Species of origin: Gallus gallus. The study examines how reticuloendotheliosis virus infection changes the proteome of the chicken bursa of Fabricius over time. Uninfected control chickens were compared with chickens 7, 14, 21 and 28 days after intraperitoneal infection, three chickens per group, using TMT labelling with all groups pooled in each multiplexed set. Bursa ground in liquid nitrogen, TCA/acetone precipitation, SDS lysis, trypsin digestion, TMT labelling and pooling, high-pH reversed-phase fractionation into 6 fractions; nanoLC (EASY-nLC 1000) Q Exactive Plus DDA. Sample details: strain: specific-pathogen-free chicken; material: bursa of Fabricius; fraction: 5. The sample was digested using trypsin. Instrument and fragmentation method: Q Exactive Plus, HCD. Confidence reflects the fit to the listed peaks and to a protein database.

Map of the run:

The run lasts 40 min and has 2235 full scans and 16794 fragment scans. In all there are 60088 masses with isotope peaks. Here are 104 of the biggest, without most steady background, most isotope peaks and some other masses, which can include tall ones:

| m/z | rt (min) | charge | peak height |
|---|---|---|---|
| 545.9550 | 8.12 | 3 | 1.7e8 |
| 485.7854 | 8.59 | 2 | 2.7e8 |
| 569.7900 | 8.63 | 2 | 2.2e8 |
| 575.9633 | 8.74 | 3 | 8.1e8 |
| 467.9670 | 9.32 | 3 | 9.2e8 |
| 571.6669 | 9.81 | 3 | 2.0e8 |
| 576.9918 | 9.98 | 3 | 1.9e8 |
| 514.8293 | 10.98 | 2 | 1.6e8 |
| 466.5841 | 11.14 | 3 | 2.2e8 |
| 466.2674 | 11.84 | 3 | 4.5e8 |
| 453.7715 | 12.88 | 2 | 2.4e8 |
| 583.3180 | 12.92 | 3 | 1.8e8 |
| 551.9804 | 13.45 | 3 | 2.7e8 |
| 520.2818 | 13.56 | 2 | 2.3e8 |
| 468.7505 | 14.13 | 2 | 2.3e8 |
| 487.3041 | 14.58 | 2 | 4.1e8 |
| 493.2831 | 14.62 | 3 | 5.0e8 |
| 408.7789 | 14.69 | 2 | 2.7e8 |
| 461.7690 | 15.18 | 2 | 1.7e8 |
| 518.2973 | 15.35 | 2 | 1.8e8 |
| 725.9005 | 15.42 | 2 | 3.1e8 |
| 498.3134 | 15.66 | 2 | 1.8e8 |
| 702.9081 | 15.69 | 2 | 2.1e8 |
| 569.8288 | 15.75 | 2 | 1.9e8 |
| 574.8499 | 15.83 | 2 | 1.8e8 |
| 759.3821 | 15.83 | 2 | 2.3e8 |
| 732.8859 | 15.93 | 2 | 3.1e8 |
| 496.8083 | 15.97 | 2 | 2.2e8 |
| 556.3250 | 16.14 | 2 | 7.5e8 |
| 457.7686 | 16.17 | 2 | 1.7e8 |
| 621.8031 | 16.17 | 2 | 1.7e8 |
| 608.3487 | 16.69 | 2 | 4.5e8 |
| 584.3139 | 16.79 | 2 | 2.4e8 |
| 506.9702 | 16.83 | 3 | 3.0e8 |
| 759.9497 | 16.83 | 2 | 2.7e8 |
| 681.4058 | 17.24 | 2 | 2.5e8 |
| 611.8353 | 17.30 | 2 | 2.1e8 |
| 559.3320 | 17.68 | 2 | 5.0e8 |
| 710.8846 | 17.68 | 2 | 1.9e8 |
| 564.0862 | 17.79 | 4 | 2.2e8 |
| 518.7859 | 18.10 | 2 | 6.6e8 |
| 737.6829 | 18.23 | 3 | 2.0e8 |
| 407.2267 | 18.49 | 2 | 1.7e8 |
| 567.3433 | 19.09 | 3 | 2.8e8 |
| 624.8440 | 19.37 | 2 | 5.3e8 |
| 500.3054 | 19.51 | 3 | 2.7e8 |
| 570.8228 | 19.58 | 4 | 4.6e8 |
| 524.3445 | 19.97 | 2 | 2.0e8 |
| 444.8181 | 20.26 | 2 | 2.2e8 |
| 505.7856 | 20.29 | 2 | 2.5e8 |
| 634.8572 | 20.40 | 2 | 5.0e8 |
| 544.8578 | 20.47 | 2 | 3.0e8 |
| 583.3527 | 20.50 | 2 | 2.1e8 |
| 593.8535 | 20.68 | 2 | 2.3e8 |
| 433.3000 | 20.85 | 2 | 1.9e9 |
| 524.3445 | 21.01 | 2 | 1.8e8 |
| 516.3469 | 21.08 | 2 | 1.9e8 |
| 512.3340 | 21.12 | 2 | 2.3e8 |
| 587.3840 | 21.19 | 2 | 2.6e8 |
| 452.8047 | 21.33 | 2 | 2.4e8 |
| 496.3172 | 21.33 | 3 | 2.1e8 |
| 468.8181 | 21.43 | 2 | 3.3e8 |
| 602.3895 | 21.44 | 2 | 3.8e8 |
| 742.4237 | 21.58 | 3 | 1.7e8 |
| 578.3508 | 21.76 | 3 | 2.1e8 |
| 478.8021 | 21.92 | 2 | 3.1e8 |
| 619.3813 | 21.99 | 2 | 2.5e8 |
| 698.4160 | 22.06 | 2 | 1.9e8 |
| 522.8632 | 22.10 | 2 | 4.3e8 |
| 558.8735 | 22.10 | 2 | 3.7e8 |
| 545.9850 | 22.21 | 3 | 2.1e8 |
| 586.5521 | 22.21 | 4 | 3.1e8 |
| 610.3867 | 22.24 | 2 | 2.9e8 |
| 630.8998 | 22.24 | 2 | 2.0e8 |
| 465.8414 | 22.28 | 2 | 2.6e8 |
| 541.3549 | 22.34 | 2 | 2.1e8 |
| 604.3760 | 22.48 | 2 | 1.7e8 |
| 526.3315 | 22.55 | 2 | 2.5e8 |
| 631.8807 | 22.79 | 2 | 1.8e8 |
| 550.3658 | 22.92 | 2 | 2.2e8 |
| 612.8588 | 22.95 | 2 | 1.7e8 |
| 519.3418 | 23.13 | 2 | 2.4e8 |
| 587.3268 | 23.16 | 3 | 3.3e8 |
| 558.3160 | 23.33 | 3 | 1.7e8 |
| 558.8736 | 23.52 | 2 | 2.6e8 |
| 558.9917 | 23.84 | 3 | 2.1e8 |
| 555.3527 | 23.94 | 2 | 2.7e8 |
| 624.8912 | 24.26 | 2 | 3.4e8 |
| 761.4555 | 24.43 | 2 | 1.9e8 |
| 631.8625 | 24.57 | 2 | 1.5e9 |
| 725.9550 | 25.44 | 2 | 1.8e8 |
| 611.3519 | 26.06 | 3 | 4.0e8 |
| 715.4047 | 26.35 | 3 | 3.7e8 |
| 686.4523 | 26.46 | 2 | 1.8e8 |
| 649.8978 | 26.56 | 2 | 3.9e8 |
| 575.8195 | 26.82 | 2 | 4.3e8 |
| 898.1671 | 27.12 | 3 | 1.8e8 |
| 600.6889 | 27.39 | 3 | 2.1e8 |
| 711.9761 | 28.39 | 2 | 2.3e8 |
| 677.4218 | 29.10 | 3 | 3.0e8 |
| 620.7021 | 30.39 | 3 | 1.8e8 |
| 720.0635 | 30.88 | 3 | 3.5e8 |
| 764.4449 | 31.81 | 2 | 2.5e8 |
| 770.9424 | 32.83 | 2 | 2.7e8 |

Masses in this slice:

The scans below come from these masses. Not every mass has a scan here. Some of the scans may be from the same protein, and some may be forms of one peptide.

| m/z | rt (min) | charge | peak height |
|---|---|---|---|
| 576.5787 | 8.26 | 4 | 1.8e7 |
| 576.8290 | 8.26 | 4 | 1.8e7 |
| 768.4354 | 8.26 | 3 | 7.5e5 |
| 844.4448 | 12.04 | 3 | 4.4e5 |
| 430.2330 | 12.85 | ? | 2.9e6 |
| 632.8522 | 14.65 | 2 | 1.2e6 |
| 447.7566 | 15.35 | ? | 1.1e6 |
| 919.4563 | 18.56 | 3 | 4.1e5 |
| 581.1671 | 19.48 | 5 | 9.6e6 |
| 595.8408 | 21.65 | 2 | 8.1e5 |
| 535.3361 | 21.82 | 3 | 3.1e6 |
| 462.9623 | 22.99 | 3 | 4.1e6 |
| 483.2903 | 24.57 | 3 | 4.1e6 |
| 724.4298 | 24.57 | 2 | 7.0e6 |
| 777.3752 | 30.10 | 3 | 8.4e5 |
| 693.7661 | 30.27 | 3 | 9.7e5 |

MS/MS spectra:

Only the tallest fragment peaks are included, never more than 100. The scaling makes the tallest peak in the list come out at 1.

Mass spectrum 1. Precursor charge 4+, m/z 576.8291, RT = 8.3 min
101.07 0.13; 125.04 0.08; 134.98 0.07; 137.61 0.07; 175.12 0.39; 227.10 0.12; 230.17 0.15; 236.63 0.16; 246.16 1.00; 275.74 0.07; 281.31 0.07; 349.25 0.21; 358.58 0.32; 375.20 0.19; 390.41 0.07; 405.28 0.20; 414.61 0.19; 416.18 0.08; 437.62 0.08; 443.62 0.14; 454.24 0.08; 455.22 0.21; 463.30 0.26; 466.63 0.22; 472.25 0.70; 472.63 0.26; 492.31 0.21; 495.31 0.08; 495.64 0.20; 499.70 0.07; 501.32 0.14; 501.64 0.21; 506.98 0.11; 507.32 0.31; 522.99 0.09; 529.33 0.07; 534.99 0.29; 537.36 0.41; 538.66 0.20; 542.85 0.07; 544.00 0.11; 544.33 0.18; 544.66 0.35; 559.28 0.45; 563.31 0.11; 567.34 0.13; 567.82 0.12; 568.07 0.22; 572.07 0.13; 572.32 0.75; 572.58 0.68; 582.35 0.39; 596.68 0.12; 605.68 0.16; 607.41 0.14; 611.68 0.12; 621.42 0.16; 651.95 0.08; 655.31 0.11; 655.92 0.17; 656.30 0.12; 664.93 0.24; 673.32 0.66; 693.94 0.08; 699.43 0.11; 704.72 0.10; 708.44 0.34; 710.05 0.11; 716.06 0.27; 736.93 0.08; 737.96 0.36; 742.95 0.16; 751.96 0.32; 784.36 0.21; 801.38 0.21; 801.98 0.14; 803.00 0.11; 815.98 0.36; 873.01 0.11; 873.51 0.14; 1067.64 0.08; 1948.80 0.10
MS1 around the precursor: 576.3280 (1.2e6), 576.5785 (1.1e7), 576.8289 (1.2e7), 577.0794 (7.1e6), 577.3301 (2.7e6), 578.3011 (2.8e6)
Candidate sequences:
1) (tmt)-K(tmt)K(tmt)EPASSSQNSPEAR picked at isotope +1, probability 99%
Protein: Transcription elongation factor (TCEA1, A0A8V0XD38)
Peak labels: Q immonium = 101.07, y1+ = 175.12, int. EP = 227.10, cleaved tag = 230.17, y4++ = 236.63, y2+ = 246.16, b3+++ = 358.58, y3+ = 375.20, b5+++ = 414.61, b6+++ = 443.62, y4-H2O+ = 454.24, y4-NH3+ = 455.22, y4+ = 472.25, b7+++ = 472.63, b8+++ = 501.64, b3++ = 537.36, b9+++ = 544.33, y5+ = 559.28, p-H2O++++ = 572.07, p-NH3++++ = 572.32, p-NH3++++ M+1 = 572.58, b10+++ = 582.35, b5++ = 621.42, y6-H2O+ = 655.31, b6-H2O++ = 655.92, y6-NH3+ = 656.30, b6++ = 664.93, y6+ = 673.32, b7-H2O++ = 699.43, b7++ = 708.44, b8-H2O++ = 742.95, b8++ = 751.96, y7-NH3+ = 784.36, y7+ = 801.38, b9++ = 815.98, b10++ = 873.01, b10++ M+1 = 873.51

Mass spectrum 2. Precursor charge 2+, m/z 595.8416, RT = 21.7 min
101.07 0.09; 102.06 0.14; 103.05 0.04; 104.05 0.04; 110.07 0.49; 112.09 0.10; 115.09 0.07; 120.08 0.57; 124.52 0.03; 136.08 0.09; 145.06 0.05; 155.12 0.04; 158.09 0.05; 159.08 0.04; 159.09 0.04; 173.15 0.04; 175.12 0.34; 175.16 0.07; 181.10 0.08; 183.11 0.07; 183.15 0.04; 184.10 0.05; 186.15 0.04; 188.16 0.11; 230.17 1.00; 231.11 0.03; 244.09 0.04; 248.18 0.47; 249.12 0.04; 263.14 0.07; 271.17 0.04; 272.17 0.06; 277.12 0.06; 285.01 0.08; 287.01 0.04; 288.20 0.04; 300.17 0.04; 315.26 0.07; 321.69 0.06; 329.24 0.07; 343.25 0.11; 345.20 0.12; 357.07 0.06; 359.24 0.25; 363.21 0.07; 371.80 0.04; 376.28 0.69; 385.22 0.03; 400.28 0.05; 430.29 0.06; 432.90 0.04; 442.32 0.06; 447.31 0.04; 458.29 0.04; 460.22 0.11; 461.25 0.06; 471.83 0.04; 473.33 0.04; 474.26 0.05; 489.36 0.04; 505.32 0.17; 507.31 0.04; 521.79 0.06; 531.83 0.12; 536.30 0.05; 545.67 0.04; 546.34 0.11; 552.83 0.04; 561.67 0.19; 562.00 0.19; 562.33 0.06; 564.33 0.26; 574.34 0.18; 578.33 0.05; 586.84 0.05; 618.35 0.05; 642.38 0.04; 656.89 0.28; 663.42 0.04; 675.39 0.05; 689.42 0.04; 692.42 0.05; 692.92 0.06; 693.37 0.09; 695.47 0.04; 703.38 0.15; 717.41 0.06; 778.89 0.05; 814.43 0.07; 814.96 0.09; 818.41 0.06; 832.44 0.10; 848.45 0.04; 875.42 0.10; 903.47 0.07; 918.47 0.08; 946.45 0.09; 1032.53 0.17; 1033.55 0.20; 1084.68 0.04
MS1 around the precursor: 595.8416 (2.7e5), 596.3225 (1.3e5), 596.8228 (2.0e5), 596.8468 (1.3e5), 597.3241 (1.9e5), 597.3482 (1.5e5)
Candidate sequences:
1) (tmt)-IGMSVN(deam)AIR, probability 55%
2) (tmt)-IGMSVN(deam)ALR, probability 30%
The I/L forms fit the peaks equally well.
Protein: Transcription elongation factor (TCEA1, A0A8V0XD38), if the peptide is right
Peak labels (first sequence): M immonium = 104.05, R-NH3 immonium = 112.09, y1-NH3+ = 158.09, y1+ = 175.12, cleaved tag = 230.17, y2-NH3+ = 271.17, y2+ = 288.20, a1+ = 315.26, b1+ = 343.25, y3+ = 359.24, b2+ = 400.28, y4+ = 474.26, p-H2O++ = 586.84, b4+ = 618.35, a5+ = 689.42, b5+ = 717.41, b6-H2O+ = 814.43, b6+ = 832.44, y8+ = 848.45, b7+ = 903.47

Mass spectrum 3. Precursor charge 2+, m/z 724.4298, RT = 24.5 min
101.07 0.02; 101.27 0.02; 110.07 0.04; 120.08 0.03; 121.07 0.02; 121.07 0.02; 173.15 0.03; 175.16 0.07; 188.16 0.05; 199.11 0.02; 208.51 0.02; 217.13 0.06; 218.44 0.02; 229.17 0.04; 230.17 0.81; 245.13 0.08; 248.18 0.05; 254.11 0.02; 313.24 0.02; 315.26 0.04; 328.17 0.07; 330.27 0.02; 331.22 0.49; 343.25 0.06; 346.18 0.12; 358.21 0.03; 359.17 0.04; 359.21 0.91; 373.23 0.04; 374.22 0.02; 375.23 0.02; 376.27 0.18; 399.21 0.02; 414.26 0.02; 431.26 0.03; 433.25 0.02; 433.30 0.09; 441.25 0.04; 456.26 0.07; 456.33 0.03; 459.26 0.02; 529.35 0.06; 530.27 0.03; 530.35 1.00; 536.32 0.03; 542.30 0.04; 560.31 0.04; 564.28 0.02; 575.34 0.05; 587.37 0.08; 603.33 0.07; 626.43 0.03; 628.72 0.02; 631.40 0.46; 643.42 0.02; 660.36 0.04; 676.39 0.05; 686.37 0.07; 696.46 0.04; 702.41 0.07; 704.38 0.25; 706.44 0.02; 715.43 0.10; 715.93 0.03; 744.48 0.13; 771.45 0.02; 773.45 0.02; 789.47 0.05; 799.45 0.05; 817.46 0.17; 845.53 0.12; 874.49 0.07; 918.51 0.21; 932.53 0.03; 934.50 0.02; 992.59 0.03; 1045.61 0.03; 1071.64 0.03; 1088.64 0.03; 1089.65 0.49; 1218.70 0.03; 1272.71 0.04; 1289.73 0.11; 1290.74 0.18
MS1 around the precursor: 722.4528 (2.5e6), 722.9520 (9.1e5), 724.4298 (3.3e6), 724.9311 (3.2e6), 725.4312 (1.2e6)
Candidate sequences:
1) (tmt)-EPFTITPGK(tmt), probability 99%
Protein: Protein DEK (DEK, A0A8V0Y1P8)
Peak labels: F immonium = 120.08, int. TP = 199.11, int. PF-CO = 217.13, cleaved tag = 230.17, int. PF = 245.13, int. PFT-H2O = 328.17, a1+ = 331.22, int. PFT = 346.18, b1+ = 359.21, y1+ = 376.27, y6-H2O++ = 414.26, y2+ = 433.30, b2+ = 456.26, int. PFTI = 459.26, y3+ = 530.35, y8-H2O++ = 536.32, a3+ = 575.34, b3+ = 603.33, y4+ = 631.40, a4+ = 676.39, b4-H2O+ = 686.37, b4+ = 704.38, y5+ = 744.48, a5+ = 789.47, b5-H2O+ = 799.45, b5+ = 817.46, y6+ = 845.53, b6+ = 918.51, y7+ = 992.59, y8-H2O+ = 1071.64, y8+ = 1089.65

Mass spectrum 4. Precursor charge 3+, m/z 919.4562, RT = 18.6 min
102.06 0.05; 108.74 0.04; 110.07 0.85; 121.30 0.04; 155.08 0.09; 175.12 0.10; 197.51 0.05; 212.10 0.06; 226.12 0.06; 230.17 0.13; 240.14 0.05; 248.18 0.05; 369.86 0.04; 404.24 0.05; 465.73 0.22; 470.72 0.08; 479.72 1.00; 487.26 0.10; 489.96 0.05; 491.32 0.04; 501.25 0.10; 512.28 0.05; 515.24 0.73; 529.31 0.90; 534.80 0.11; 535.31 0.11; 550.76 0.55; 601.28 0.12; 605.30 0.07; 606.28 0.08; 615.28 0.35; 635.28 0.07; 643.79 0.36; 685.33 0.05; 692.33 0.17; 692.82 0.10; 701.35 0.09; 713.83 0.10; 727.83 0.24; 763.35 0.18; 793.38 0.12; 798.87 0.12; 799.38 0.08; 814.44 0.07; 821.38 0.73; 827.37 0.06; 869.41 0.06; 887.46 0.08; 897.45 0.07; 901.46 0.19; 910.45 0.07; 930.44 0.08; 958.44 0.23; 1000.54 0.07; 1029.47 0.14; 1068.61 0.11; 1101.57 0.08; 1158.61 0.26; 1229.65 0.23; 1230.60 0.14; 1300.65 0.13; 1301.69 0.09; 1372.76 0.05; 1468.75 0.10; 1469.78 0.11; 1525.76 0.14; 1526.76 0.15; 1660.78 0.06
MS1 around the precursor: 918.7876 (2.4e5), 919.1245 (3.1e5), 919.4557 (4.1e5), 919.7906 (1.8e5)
Candidate sequences:
1) (tmt)-SSNSSEHAAEGPAAAGTVSLGDGPLSR picked at isotope +2, probability 99%
Protein: HTH La-type RNA-binding domain-containing protein (RCJMB04_3f2, Q5F449)
Peak labels: E immonium = 102.06, H immonium = 110.07, int. GP = 155.08, y1+ = 175.12, int. GPA = 226.12, cleaved tag = 230.17, int. PAA = 240.14, b2+ = 404.24, b7-H2O++ = 470.72, b7++ = 479.72, b3-NH3+ = 501.25, y5-NH3+ = 512.28, b8++ = 515.24, y5+ = 529.31, b9++ = 550.76, b4+ = 605.30, b10-H2O++ = 606.28, b10++ = 615.28, b11-NH3++ = 635.28, b11++ = 643.79, b12++ = 692.33, y7+ = 701.35, b13++ = 727.83, b14++ = 763.35, b15++ = 798.87, y8+ = 814.44, b6+ = 821.38, b16++ = 827.37, b17-NH3++ = 869.41, y9+ = 901.46, a7+ = 930.44, b7+ = 958.44, y10+ = 1000.54, b8+ = 1029.47, y11+ = 1101.57, y12+ = 1158.61, y13+ = 1229.65, y16+ = 1468.75

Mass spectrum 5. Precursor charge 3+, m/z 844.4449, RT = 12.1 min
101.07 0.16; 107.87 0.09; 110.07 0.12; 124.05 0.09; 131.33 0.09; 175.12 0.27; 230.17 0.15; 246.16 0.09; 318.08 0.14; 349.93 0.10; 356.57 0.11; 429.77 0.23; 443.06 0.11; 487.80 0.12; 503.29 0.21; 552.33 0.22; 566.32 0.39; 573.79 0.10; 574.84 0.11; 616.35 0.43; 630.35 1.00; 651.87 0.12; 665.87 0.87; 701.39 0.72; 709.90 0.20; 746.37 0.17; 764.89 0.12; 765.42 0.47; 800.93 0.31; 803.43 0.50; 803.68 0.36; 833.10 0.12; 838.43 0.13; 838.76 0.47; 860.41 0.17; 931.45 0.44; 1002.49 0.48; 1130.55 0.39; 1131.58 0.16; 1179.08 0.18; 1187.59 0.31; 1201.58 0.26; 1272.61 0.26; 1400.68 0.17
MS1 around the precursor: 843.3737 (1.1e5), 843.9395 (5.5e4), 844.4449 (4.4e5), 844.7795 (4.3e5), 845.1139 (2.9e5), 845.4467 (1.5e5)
Candidate sequences:
1) (tmt)-AK(tmt)AEGSEQAAQAANNESGIAR, probability 99%
Protein: Junctophilin (JPH2, A0A8V0ZW85)
Peak labels: Q immonium = 101.07, y1+ = 175.12, cleaved tag = 230.17, y2+ = 246.16, b4++ = 429.77, y5+ = 503.29, b7++ = 566.32, b8++ = 630.35, b9++ = 665.87, b10++ = 701.39, y7+ = 746.37, b11++ = 765.42, b12++ = 800.93, p-H2O+++ = 838.43, p-NH3+++ = 838.76, y8+ = 860.41, y9+ = 931.45, y10+ = 1002.49, y11+ = 1130.55, y12+ = 1201.58, y13+ = 1272.61, y14+ = 1400.68

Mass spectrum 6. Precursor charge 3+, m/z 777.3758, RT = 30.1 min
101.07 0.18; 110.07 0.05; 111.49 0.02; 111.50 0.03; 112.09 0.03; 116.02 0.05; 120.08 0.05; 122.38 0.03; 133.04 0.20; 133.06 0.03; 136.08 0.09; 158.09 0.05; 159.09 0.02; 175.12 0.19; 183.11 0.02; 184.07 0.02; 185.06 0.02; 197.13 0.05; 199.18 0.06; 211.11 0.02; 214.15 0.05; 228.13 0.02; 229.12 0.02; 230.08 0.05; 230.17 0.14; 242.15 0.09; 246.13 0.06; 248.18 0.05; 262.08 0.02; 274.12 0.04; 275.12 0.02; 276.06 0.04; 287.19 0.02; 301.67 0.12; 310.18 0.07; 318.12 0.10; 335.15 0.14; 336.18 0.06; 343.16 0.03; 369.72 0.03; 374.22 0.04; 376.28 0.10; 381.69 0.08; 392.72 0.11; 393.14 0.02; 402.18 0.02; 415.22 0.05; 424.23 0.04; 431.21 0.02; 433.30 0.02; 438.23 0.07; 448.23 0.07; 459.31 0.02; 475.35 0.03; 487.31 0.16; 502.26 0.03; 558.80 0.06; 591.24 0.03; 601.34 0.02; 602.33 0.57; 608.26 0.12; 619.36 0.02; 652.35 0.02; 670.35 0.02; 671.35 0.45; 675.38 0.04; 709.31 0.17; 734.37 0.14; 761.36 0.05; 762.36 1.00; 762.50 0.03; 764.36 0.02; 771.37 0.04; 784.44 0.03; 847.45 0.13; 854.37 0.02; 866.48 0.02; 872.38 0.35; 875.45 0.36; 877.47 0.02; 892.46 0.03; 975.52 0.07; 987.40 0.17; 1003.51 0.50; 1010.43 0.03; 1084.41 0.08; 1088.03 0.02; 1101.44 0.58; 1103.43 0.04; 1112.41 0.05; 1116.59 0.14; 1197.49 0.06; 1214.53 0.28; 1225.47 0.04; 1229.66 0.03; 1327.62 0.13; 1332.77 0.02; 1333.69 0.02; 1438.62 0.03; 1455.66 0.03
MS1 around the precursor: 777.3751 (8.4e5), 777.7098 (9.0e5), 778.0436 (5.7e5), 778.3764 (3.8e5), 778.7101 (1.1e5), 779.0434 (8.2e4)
Candidate sequences:
1) (tmt)-GSLDC(cam)IQLINDYTC(cam)IC(cam)R, probability 99%
Protein: Neurogenic locus notch homolog protein 2 (NOTCH2, A0A8V0YRT4)
Peak labels: Q immonium = 101.07, R-NH3 immonium = 112.09, C(cam) immonium = 133.04, Y immonium = 136.08, y1-NH3+ = 158.09, y1+ = 175.12, int. IQ-CO = 214.15, int. IN = 228.13, int. LD = 229.12, int. ND = 230.08, cleaved tag = 230.17, int. IQ = 242.15, int. C(cam)I-CO = 246.13, int. TC(cam) = 262.08, int. C(cam)I = 274.12, int. DC(cam) = 276.06, b1+ = 287.19, y2-NH3+ = 318.12, y2+ = 335.15, int. IND = 343.16, b2+ = 374.22, int. NDY = 393.14, int. C(cam)IQ = 402.18, y3-NH3+ = 431.21, y3+ = 448.23, a3+ = 459.31, b3+ = 487.31, y4-NH3+ = 591.24, b4+ = 602.33, y4+ = 608.26, y5+ = 709.31, a5+ = 734.37, b5+ = 762.36, p-H2O+++ = 771.37, a6+ = 847.45, y6-H2O+ = 854.37, y6+ = 872.38, b6+ = 875.45, y7+ = 987.40, b7+ = 1003.51, y8-NH3+ = 1084.41, y8+ = 1101.44, b8+ = 1116.59, y9-NH3+ = 1197.49, y9+ = 1214.53, b9+ = 1229.66, y10+ = 1327.62, y11+ = 1455.66

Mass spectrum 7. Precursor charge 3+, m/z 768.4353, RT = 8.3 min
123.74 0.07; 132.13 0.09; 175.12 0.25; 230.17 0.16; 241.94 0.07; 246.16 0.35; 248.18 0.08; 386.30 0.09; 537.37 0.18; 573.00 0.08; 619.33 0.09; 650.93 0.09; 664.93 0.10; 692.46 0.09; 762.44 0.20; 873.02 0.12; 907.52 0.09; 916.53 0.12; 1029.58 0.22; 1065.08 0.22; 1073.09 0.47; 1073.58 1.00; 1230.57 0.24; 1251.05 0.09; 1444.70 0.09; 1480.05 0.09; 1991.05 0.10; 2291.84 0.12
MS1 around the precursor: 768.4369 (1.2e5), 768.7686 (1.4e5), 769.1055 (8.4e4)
Candidate sequences:
1) (tmt)-K(tmt)K(tmt)EPASSSQNSPEAR, probability 90%
Protein: Transcription elongation factor (TCEA1, A0A8V0XD38)
Peak labels: y1+ = 175.12, cleaved tag = 230.17, y2+ = 246.16, b3++ = 537.37, b6++ = 664.93, p-H2O+++ = 762.44, b10++ = 873.02, b11-H2O++ = 907.52, b11++ = 916.53, b13++ = 1029.58, y12+ = 1230.57

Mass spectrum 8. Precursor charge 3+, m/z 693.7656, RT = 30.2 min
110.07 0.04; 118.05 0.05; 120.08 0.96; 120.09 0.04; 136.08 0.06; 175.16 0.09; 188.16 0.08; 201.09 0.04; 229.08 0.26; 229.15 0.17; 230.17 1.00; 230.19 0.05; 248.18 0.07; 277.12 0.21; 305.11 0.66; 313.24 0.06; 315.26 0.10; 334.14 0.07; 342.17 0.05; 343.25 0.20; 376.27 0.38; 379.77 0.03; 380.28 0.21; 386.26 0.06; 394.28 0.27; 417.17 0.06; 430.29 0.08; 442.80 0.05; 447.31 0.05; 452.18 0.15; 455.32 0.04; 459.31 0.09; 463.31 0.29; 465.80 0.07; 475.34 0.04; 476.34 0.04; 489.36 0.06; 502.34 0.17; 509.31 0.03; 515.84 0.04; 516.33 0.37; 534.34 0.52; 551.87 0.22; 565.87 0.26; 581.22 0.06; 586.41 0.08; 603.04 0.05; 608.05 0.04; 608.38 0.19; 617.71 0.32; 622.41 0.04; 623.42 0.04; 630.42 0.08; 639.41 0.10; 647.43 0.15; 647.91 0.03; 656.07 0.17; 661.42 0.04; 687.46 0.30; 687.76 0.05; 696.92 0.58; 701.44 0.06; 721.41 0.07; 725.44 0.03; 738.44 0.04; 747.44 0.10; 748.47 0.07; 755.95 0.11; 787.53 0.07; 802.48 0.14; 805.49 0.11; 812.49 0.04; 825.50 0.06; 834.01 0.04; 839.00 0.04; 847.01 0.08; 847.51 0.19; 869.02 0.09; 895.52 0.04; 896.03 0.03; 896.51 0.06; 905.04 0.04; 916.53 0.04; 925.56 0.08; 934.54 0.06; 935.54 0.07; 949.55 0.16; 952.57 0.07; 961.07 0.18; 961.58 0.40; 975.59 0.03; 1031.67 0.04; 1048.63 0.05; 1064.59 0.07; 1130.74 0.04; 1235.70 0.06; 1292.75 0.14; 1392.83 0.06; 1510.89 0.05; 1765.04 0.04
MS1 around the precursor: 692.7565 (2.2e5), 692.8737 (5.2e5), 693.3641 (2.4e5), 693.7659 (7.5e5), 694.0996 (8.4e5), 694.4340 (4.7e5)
Candidate sequences:
1) (tmt)-LSK(tmt)PFVFDTK(tmt)PL, probability 99%
Protein: Calnexin (CANX, A0A8V0YS98)
Peak labels: F immonium = 120.08, y2+ = 229.15, cleaved tag = 230.17, a1+ = 315.26, b1+ = 343.25, b3++ = 394.28, b2+ = 430.29, b4++ = 442.80, b5++ = 516.33, b6++ = 565.87, y3+ = 586.41, b7++ = 639.41, y4+ = 687.46, p-H2O+++ = 687.76, b8++ = 696.92, int. FDTK(tmt) = 721.41, b9-H2O++ = 738.44, b9++ = 747.44, b3+ = 787.53, y5+ = 802.48, y10++ = 825.50, y11++ = 869.02, y6+ = 949.55, b5+ = 1031.67, y7+ = 1048.63, b6+ = 1130.74, y9+ = 1292.75, b8+ = 1392.83

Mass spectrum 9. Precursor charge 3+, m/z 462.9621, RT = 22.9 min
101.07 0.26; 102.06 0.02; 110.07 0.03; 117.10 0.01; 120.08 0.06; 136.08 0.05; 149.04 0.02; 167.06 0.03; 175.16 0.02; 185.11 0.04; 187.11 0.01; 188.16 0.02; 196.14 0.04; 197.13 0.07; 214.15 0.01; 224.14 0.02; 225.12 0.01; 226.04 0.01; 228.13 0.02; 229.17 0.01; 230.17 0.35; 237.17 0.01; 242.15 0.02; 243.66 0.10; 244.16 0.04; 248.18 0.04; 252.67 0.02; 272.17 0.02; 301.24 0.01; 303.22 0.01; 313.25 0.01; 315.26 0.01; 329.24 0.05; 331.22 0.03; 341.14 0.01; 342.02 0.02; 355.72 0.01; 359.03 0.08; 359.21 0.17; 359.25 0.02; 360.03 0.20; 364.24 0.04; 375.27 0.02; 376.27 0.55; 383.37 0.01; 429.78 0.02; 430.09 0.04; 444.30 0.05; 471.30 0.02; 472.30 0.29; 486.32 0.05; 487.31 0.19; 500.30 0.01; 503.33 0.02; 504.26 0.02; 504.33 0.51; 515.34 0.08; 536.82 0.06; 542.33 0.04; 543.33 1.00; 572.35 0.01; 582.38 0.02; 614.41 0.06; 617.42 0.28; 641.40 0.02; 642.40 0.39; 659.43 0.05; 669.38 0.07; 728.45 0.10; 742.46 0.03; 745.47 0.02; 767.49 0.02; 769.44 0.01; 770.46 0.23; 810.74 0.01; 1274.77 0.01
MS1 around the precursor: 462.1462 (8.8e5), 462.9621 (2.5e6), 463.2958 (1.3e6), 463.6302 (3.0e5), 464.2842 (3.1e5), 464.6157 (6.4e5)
Candidate sequences:
1) (tmt)-ELAVQIQK(tmt), probability 70%
2) (tmt)-EIAVQLQK(tmt), probability 30%
The I/L forms fit the peaks equally well.
Protein: Eukaryotic initiation factor 4A-III (EIF4A3, Q5ZM36)
Peak labels (first sequence): Q immonium = 101.07, E immonium = 102.06, int. QI-CO = 214.15, int. VQ = 228.13, cleaved tag = 230.17, int. QI = 242.15, y2-NH3++ = 244.16, y2++ = 252.67, a1+ = 331.22, b1+ = 359.21, y1-NH3+ = 359.25, y1+ = 376.27, a2+ = 444.30, b2+ = 472.30, y2-H2O+ = 486.32, y2-NH3+ = 487.31, y2+ = 504.33, a3+ = 515.34, b3+ = 543.33, a4+ = 614.41, y3+ = 617.42, b4+ = 642.40, y4-NH3+ = 728.45, a5+ = 742.46, y4+ = 745.47, b5+ = 770.46

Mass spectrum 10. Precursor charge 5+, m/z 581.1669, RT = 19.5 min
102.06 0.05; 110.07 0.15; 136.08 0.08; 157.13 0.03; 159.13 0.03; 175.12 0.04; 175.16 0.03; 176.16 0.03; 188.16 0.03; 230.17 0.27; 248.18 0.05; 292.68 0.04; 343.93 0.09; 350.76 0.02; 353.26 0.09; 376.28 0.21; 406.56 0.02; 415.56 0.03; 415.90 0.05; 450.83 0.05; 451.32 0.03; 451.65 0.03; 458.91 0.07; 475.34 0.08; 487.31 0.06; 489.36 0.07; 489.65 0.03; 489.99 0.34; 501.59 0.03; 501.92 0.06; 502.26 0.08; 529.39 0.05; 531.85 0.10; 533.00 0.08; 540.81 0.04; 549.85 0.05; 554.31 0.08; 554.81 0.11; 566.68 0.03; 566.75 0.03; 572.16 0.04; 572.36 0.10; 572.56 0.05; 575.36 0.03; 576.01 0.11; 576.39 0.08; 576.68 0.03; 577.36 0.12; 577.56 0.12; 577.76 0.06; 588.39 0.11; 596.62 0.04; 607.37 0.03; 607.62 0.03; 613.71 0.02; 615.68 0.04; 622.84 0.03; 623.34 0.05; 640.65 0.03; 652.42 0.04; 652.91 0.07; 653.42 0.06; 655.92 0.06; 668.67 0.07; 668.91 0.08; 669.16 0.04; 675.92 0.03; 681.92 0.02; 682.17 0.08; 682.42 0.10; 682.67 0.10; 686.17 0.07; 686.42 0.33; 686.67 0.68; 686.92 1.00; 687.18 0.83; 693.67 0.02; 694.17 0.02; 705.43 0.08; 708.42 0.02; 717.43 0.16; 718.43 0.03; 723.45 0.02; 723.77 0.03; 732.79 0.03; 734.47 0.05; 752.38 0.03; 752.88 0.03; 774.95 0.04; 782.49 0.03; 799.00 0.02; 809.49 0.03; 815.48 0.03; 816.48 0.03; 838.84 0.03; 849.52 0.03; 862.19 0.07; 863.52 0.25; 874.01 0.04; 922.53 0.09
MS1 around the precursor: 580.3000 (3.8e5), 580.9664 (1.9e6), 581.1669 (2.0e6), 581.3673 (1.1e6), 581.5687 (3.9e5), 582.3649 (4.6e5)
Candidate sequences:
1) (tmt)-LK(tmt)K(tmt)PPTDEEIK(tmt)ETVK(tmt) picked at isotope +1, probability 99%
Protein: Protein DEK (DEK, A0A8V0Y1P8)
Peak labels: E immonium = 102.06, cleaved tag = 230.17, b2++ = 350.76, b3+++ = 353.26, y1+ = 376.28, b6+++ = 451.65, y2+ = 475.34, b7+++ = 489.99, b3++ = 529.39, y5++ = 531.85, b8+++ = 533.00, b9+++ = 576.01, y3+ = 576.39, p-H2O^5 = 577.36, p-NH3^5 = 577.56, p-NH3^5 M+1 = 577.76, y6++ = 588.39, b10+++ = 613.71, y7++ = 652.91, y4+ = 705.43, y8-H2O++ = 708.42, y8++ = 717.43, b11+++ = 732.79, b7++ = 734.47, y9++ = 774.95, b8++ = 799.00, b13+++ = 809.49, b9++ = 863.52, y11++ = 874.01, y12++ = 922.53

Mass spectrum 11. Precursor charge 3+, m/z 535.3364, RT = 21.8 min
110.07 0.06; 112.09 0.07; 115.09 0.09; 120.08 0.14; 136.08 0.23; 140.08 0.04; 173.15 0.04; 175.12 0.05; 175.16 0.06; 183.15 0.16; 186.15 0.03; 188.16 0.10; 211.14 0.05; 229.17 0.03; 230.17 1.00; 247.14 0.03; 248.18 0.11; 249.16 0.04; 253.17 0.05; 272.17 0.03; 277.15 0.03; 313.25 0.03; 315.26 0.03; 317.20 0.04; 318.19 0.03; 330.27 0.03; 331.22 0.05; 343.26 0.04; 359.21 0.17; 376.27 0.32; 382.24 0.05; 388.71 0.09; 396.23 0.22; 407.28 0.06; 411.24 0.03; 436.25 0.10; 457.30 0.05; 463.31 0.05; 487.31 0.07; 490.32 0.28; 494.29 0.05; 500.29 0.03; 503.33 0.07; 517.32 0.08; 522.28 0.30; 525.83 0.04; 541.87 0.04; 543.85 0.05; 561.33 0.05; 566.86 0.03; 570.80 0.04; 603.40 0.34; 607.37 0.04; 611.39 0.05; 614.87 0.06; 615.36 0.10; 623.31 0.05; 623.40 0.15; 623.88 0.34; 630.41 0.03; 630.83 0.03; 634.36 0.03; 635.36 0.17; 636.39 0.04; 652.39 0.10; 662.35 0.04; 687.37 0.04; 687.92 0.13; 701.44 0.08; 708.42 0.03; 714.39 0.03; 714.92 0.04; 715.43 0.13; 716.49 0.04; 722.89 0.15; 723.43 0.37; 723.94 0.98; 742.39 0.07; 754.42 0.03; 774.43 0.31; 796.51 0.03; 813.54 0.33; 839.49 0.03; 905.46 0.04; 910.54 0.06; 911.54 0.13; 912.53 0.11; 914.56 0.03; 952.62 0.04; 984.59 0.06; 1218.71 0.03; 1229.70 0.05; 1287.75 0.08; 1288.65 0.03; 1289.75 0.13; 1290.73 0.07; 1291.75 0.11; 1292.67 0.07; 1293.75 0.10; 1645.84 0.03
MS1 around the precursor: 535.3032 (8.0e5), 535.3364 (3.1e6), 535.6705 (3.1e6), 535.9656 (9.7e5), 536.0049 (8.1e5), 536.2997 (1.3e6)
Candidate sequences:
1) (tmt)-EYIRPILNK(tmt), probability 99%
Protein: Transport and golgi organization 2 homolog (TANGO2, A0A8V1A0Y9)
Peak labels: R-NH3 immonium = 112.09, Y immonium = 136.08, cleaved tag = 230.17, a1+ = 331.22, b1+ = 359.21, y1+ = 376.27, b4++ = 396.23, y5++ = 407.28, b5-NH3++ = 436.25, y2+ = 490.32, b2+ = 522.28, y7++ = 541.87, y3+ = 603.40, a3+ = 607.37, b8++ = 614.87, y8++ = 623.40, b3+ = 635.36, y4+ = 716.49, b4-NH3+ = 774.43, y5-NH3+ = 796.51, y5+ = 813.54, y6-NH3+ = 952.62

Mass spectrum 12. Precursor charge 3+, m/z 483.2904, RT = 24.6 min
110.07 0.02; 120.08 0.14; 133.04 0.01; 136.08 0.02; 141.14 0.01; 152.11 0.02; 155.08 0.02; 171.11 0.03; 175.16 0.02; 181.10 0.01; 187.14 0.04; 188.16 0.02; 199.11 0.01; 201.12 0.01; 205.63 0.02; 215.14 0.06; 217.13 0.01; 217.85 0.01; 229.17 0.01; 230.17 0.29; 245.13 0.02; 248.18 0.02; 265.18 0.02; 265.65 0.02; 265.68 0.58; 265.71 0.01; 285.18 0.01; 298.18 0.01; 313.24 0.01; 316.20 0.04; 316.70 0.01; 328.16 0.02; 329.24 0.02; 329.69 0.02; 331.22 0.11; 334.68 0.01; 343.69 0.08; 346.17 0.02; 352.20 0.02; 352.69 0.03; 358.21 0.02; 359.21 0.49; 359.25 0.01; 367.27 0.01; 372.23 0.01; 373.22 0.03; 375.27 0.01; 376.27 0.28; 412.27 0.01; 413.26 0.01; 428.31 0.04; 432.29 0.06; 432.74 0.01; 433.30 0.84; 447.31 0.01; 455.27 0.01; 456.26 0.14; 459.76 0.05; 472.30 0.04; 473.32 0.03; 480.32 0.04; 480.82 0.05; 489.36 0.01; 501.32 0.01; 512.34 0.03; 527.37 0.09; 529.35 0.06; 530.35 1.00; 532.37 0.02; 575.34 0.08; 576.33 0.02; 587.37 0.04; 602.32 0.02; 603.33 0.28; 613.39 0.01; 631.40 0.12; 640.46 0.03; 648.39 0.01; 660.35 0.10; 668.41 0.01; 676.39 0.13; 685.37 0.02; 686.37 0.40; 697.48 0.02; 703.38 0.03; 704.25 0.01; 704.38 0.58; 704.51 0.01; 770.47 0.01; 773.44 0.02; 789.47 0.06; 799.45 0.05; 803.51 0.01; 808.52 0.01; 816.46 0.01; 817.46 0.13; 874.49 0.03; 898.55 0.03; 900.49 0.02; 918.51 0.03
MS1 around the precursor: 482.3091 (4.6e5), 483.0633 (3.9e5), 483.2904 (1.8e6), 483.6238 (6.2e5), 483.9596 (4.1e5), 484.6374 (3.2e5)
The same neutral mass as scan 3, at another charge and at about the same time. The peaks in common include that scan's b3+, b4+, b5+, b6+, y1+, y2+, y3+ and y4+.
Candidate sequences:
1) (tmt)-EPFTITPGK(tmt), probability 99%
Protein: Protein DEK (DEK, A0A8V0Y1P8)
Peak labels: F immonium = 120.08, int. PG = 155.08, int. TP-CO = 171.11, int. TP-H2O = 181.10, int. TI-CO = 187.14, int. TP = 199.11, int. TI = 215.14, int. PF-CO = 217.13, cleaved tag = 230.17, int. PF = 245.13, y3++ = 265.68, y4++ = 316.20, int. PFT-H2O = 328.16, a1+ = 331.22, int. PFT = 346.17, b1+ = 359.21, y1-NH3+ = 359.25, y1+ = 376.27, y2+ = 433.30, b2+ = 456.26, y3-H2O+ = 512.34, y3+ = 530.35, a3+ = 575.34, b3+ = 603.33, y4-H2O+ = 613.39, y4+ = 631.40, a4+ = 676.39, b4-H2O+ = 686.37, b4+ = 704.38, a5+ = 789.47, b5-H2O+ = 799.45, b5+ = 817.46, b6-H2O+ = 900.49, b6+ = 918.51

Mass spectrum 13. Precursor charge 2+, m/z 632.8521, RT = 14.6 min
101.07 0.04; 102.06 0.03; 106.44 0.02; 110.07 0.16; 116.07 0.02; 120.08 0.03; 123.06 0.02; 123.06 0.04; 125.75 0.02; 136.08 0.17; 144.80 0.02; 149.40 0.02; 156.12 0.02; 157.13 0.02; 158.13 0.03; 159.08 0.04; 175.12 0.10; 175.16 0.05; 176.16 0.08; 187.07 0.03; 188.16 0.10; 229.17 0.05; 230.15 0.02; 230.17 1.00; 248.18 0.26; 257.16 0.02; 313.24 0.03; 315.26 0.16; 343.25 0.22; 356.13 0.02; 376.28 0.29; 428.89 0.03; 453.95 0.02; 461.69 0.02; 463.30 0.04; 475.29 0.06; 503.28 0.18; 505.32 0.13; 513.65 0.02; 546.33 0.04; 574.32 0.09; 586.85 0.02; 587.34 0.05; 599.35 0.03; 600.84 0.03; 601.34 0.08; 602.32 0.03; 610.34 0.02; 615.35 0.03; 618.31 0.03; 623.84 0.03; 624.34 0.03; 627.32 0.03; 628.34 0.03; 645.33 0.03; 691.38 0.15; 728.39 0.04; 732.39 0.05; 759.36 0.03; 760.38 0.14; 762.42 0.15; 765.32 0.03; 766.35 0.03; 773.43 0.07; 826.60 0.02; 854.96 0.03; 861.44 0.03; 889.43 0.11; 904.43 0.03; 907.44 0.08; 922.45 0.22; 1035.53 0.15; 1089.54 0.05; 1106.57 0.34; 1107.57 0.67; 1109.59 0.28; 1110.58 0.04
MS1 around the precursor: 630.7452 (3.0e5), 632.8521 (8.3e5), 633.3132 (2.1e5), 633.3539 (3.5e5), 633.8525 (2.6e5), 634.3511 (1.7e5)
Candidate sequences:
1) (tmt)-LC(cam)AGEEK(tmt), probability 98%
Protein: Phospholipid-transporting ATPase (ATP11C, A0A8V0Z1V8)
Peak labels: E immonium = 102.06, cleaved tag = 230.17, a1+ = 315.26, b1+ = 343.25, y1+ = 376.28, a2+ = 475.29, b2+ = 503.28, y2+ = 505.32, a3+ = 546.33, b3+ = 574.32, p-H2O++ = 623.84, p-NH3++ = 624.34, y4+ = 691.38, a5+ = 732.39, b5+ = 760.38, y5+ = 762.42, a6+ = 861.44, b6+ = 889.43, y6-H2O+ = 904.43, y6+ = 922.45

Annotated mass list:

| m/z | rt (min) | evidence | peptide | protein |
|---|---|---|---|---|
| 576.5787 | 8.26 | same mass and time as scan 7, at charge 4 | (tmt)-K(tmt)K(tmt)EPASSSQNSPEAR | TCEA1 |
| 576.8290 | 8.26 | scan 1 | (tmt)-K(tmt)K(tmt)EPASSSQNSPEAR picked at isotope +1 | TCEA1 |
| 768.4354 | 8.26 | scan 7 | (tmt)-K(tmt)K(tmt)EPASSSQNSPEAR | TCEA1 |
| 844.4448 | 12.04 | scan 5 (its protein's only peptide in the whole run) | (tmt)-AK(tmt)AEGSEQAAQAANNESGIAR | JPH2 (rests on one peptide) |
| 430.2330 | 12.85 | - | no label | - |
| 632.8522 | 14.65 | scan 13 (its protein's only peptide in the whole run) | (tmt)-LC(cam)AGEEK(tmt) | ATP11C (rests on one peptide) |
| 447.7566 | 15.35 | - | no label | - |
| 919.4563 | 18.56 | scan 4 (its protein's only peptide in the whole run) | (tmt)-SSNSSEHAAEGPAAAGTVSLGDGPLSR picked at isotope +2 | HTH La-type RNA-binding domain-containing protein (Q5F449) (rests on one peptide) |
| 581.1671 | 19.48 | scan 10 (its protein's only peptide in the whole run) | (tmt)-LK(tmt)K(tmt)PPTDEEIK(tmt)ETVK(tmt) picked at isotope +1 | DEK (rests on one peptide) |
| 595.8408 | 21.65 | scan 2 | (tmt)-IGMSVN(deam)AIR (uncertain) | TCEA1, if the peptide is right |
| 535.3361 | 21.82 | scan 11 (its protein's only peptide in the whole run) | (tmt)-EYIRPILNK(tmt) | TANGO2 (rests on one peptide) |
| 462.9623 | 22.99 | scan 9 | (tmt)-ELAVQIQK(tmt) (I or L uncertain) | EIF4A3 |
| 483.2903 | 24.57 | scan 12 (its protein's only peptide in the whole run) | (tmt)-EPFTITPGK(tmt) | DEK (rests on one peptide) |
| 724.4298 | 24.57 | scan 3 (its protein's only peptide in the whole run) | (tmt)-EPFTITPGK(tmt) | DEK (rests on one peptide) |
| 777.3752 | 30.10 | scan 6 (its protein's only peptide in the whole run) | (tmt)-GSLDC(cam)IQLINDYTC(cam)IC(cam)R | NOTCH2 (rests on one peptide) |
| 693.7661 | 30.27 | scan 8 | (tmt)-LSK(tmt)PFVFDTK(tmt)PL | CANX |

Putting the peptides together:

- Scans 3, 10 and 12: 2 peptides of Protein DEK (DEK, A0A8V0Y1P8). These scans cover residues 73-81 and 310-324 of its 566 residues.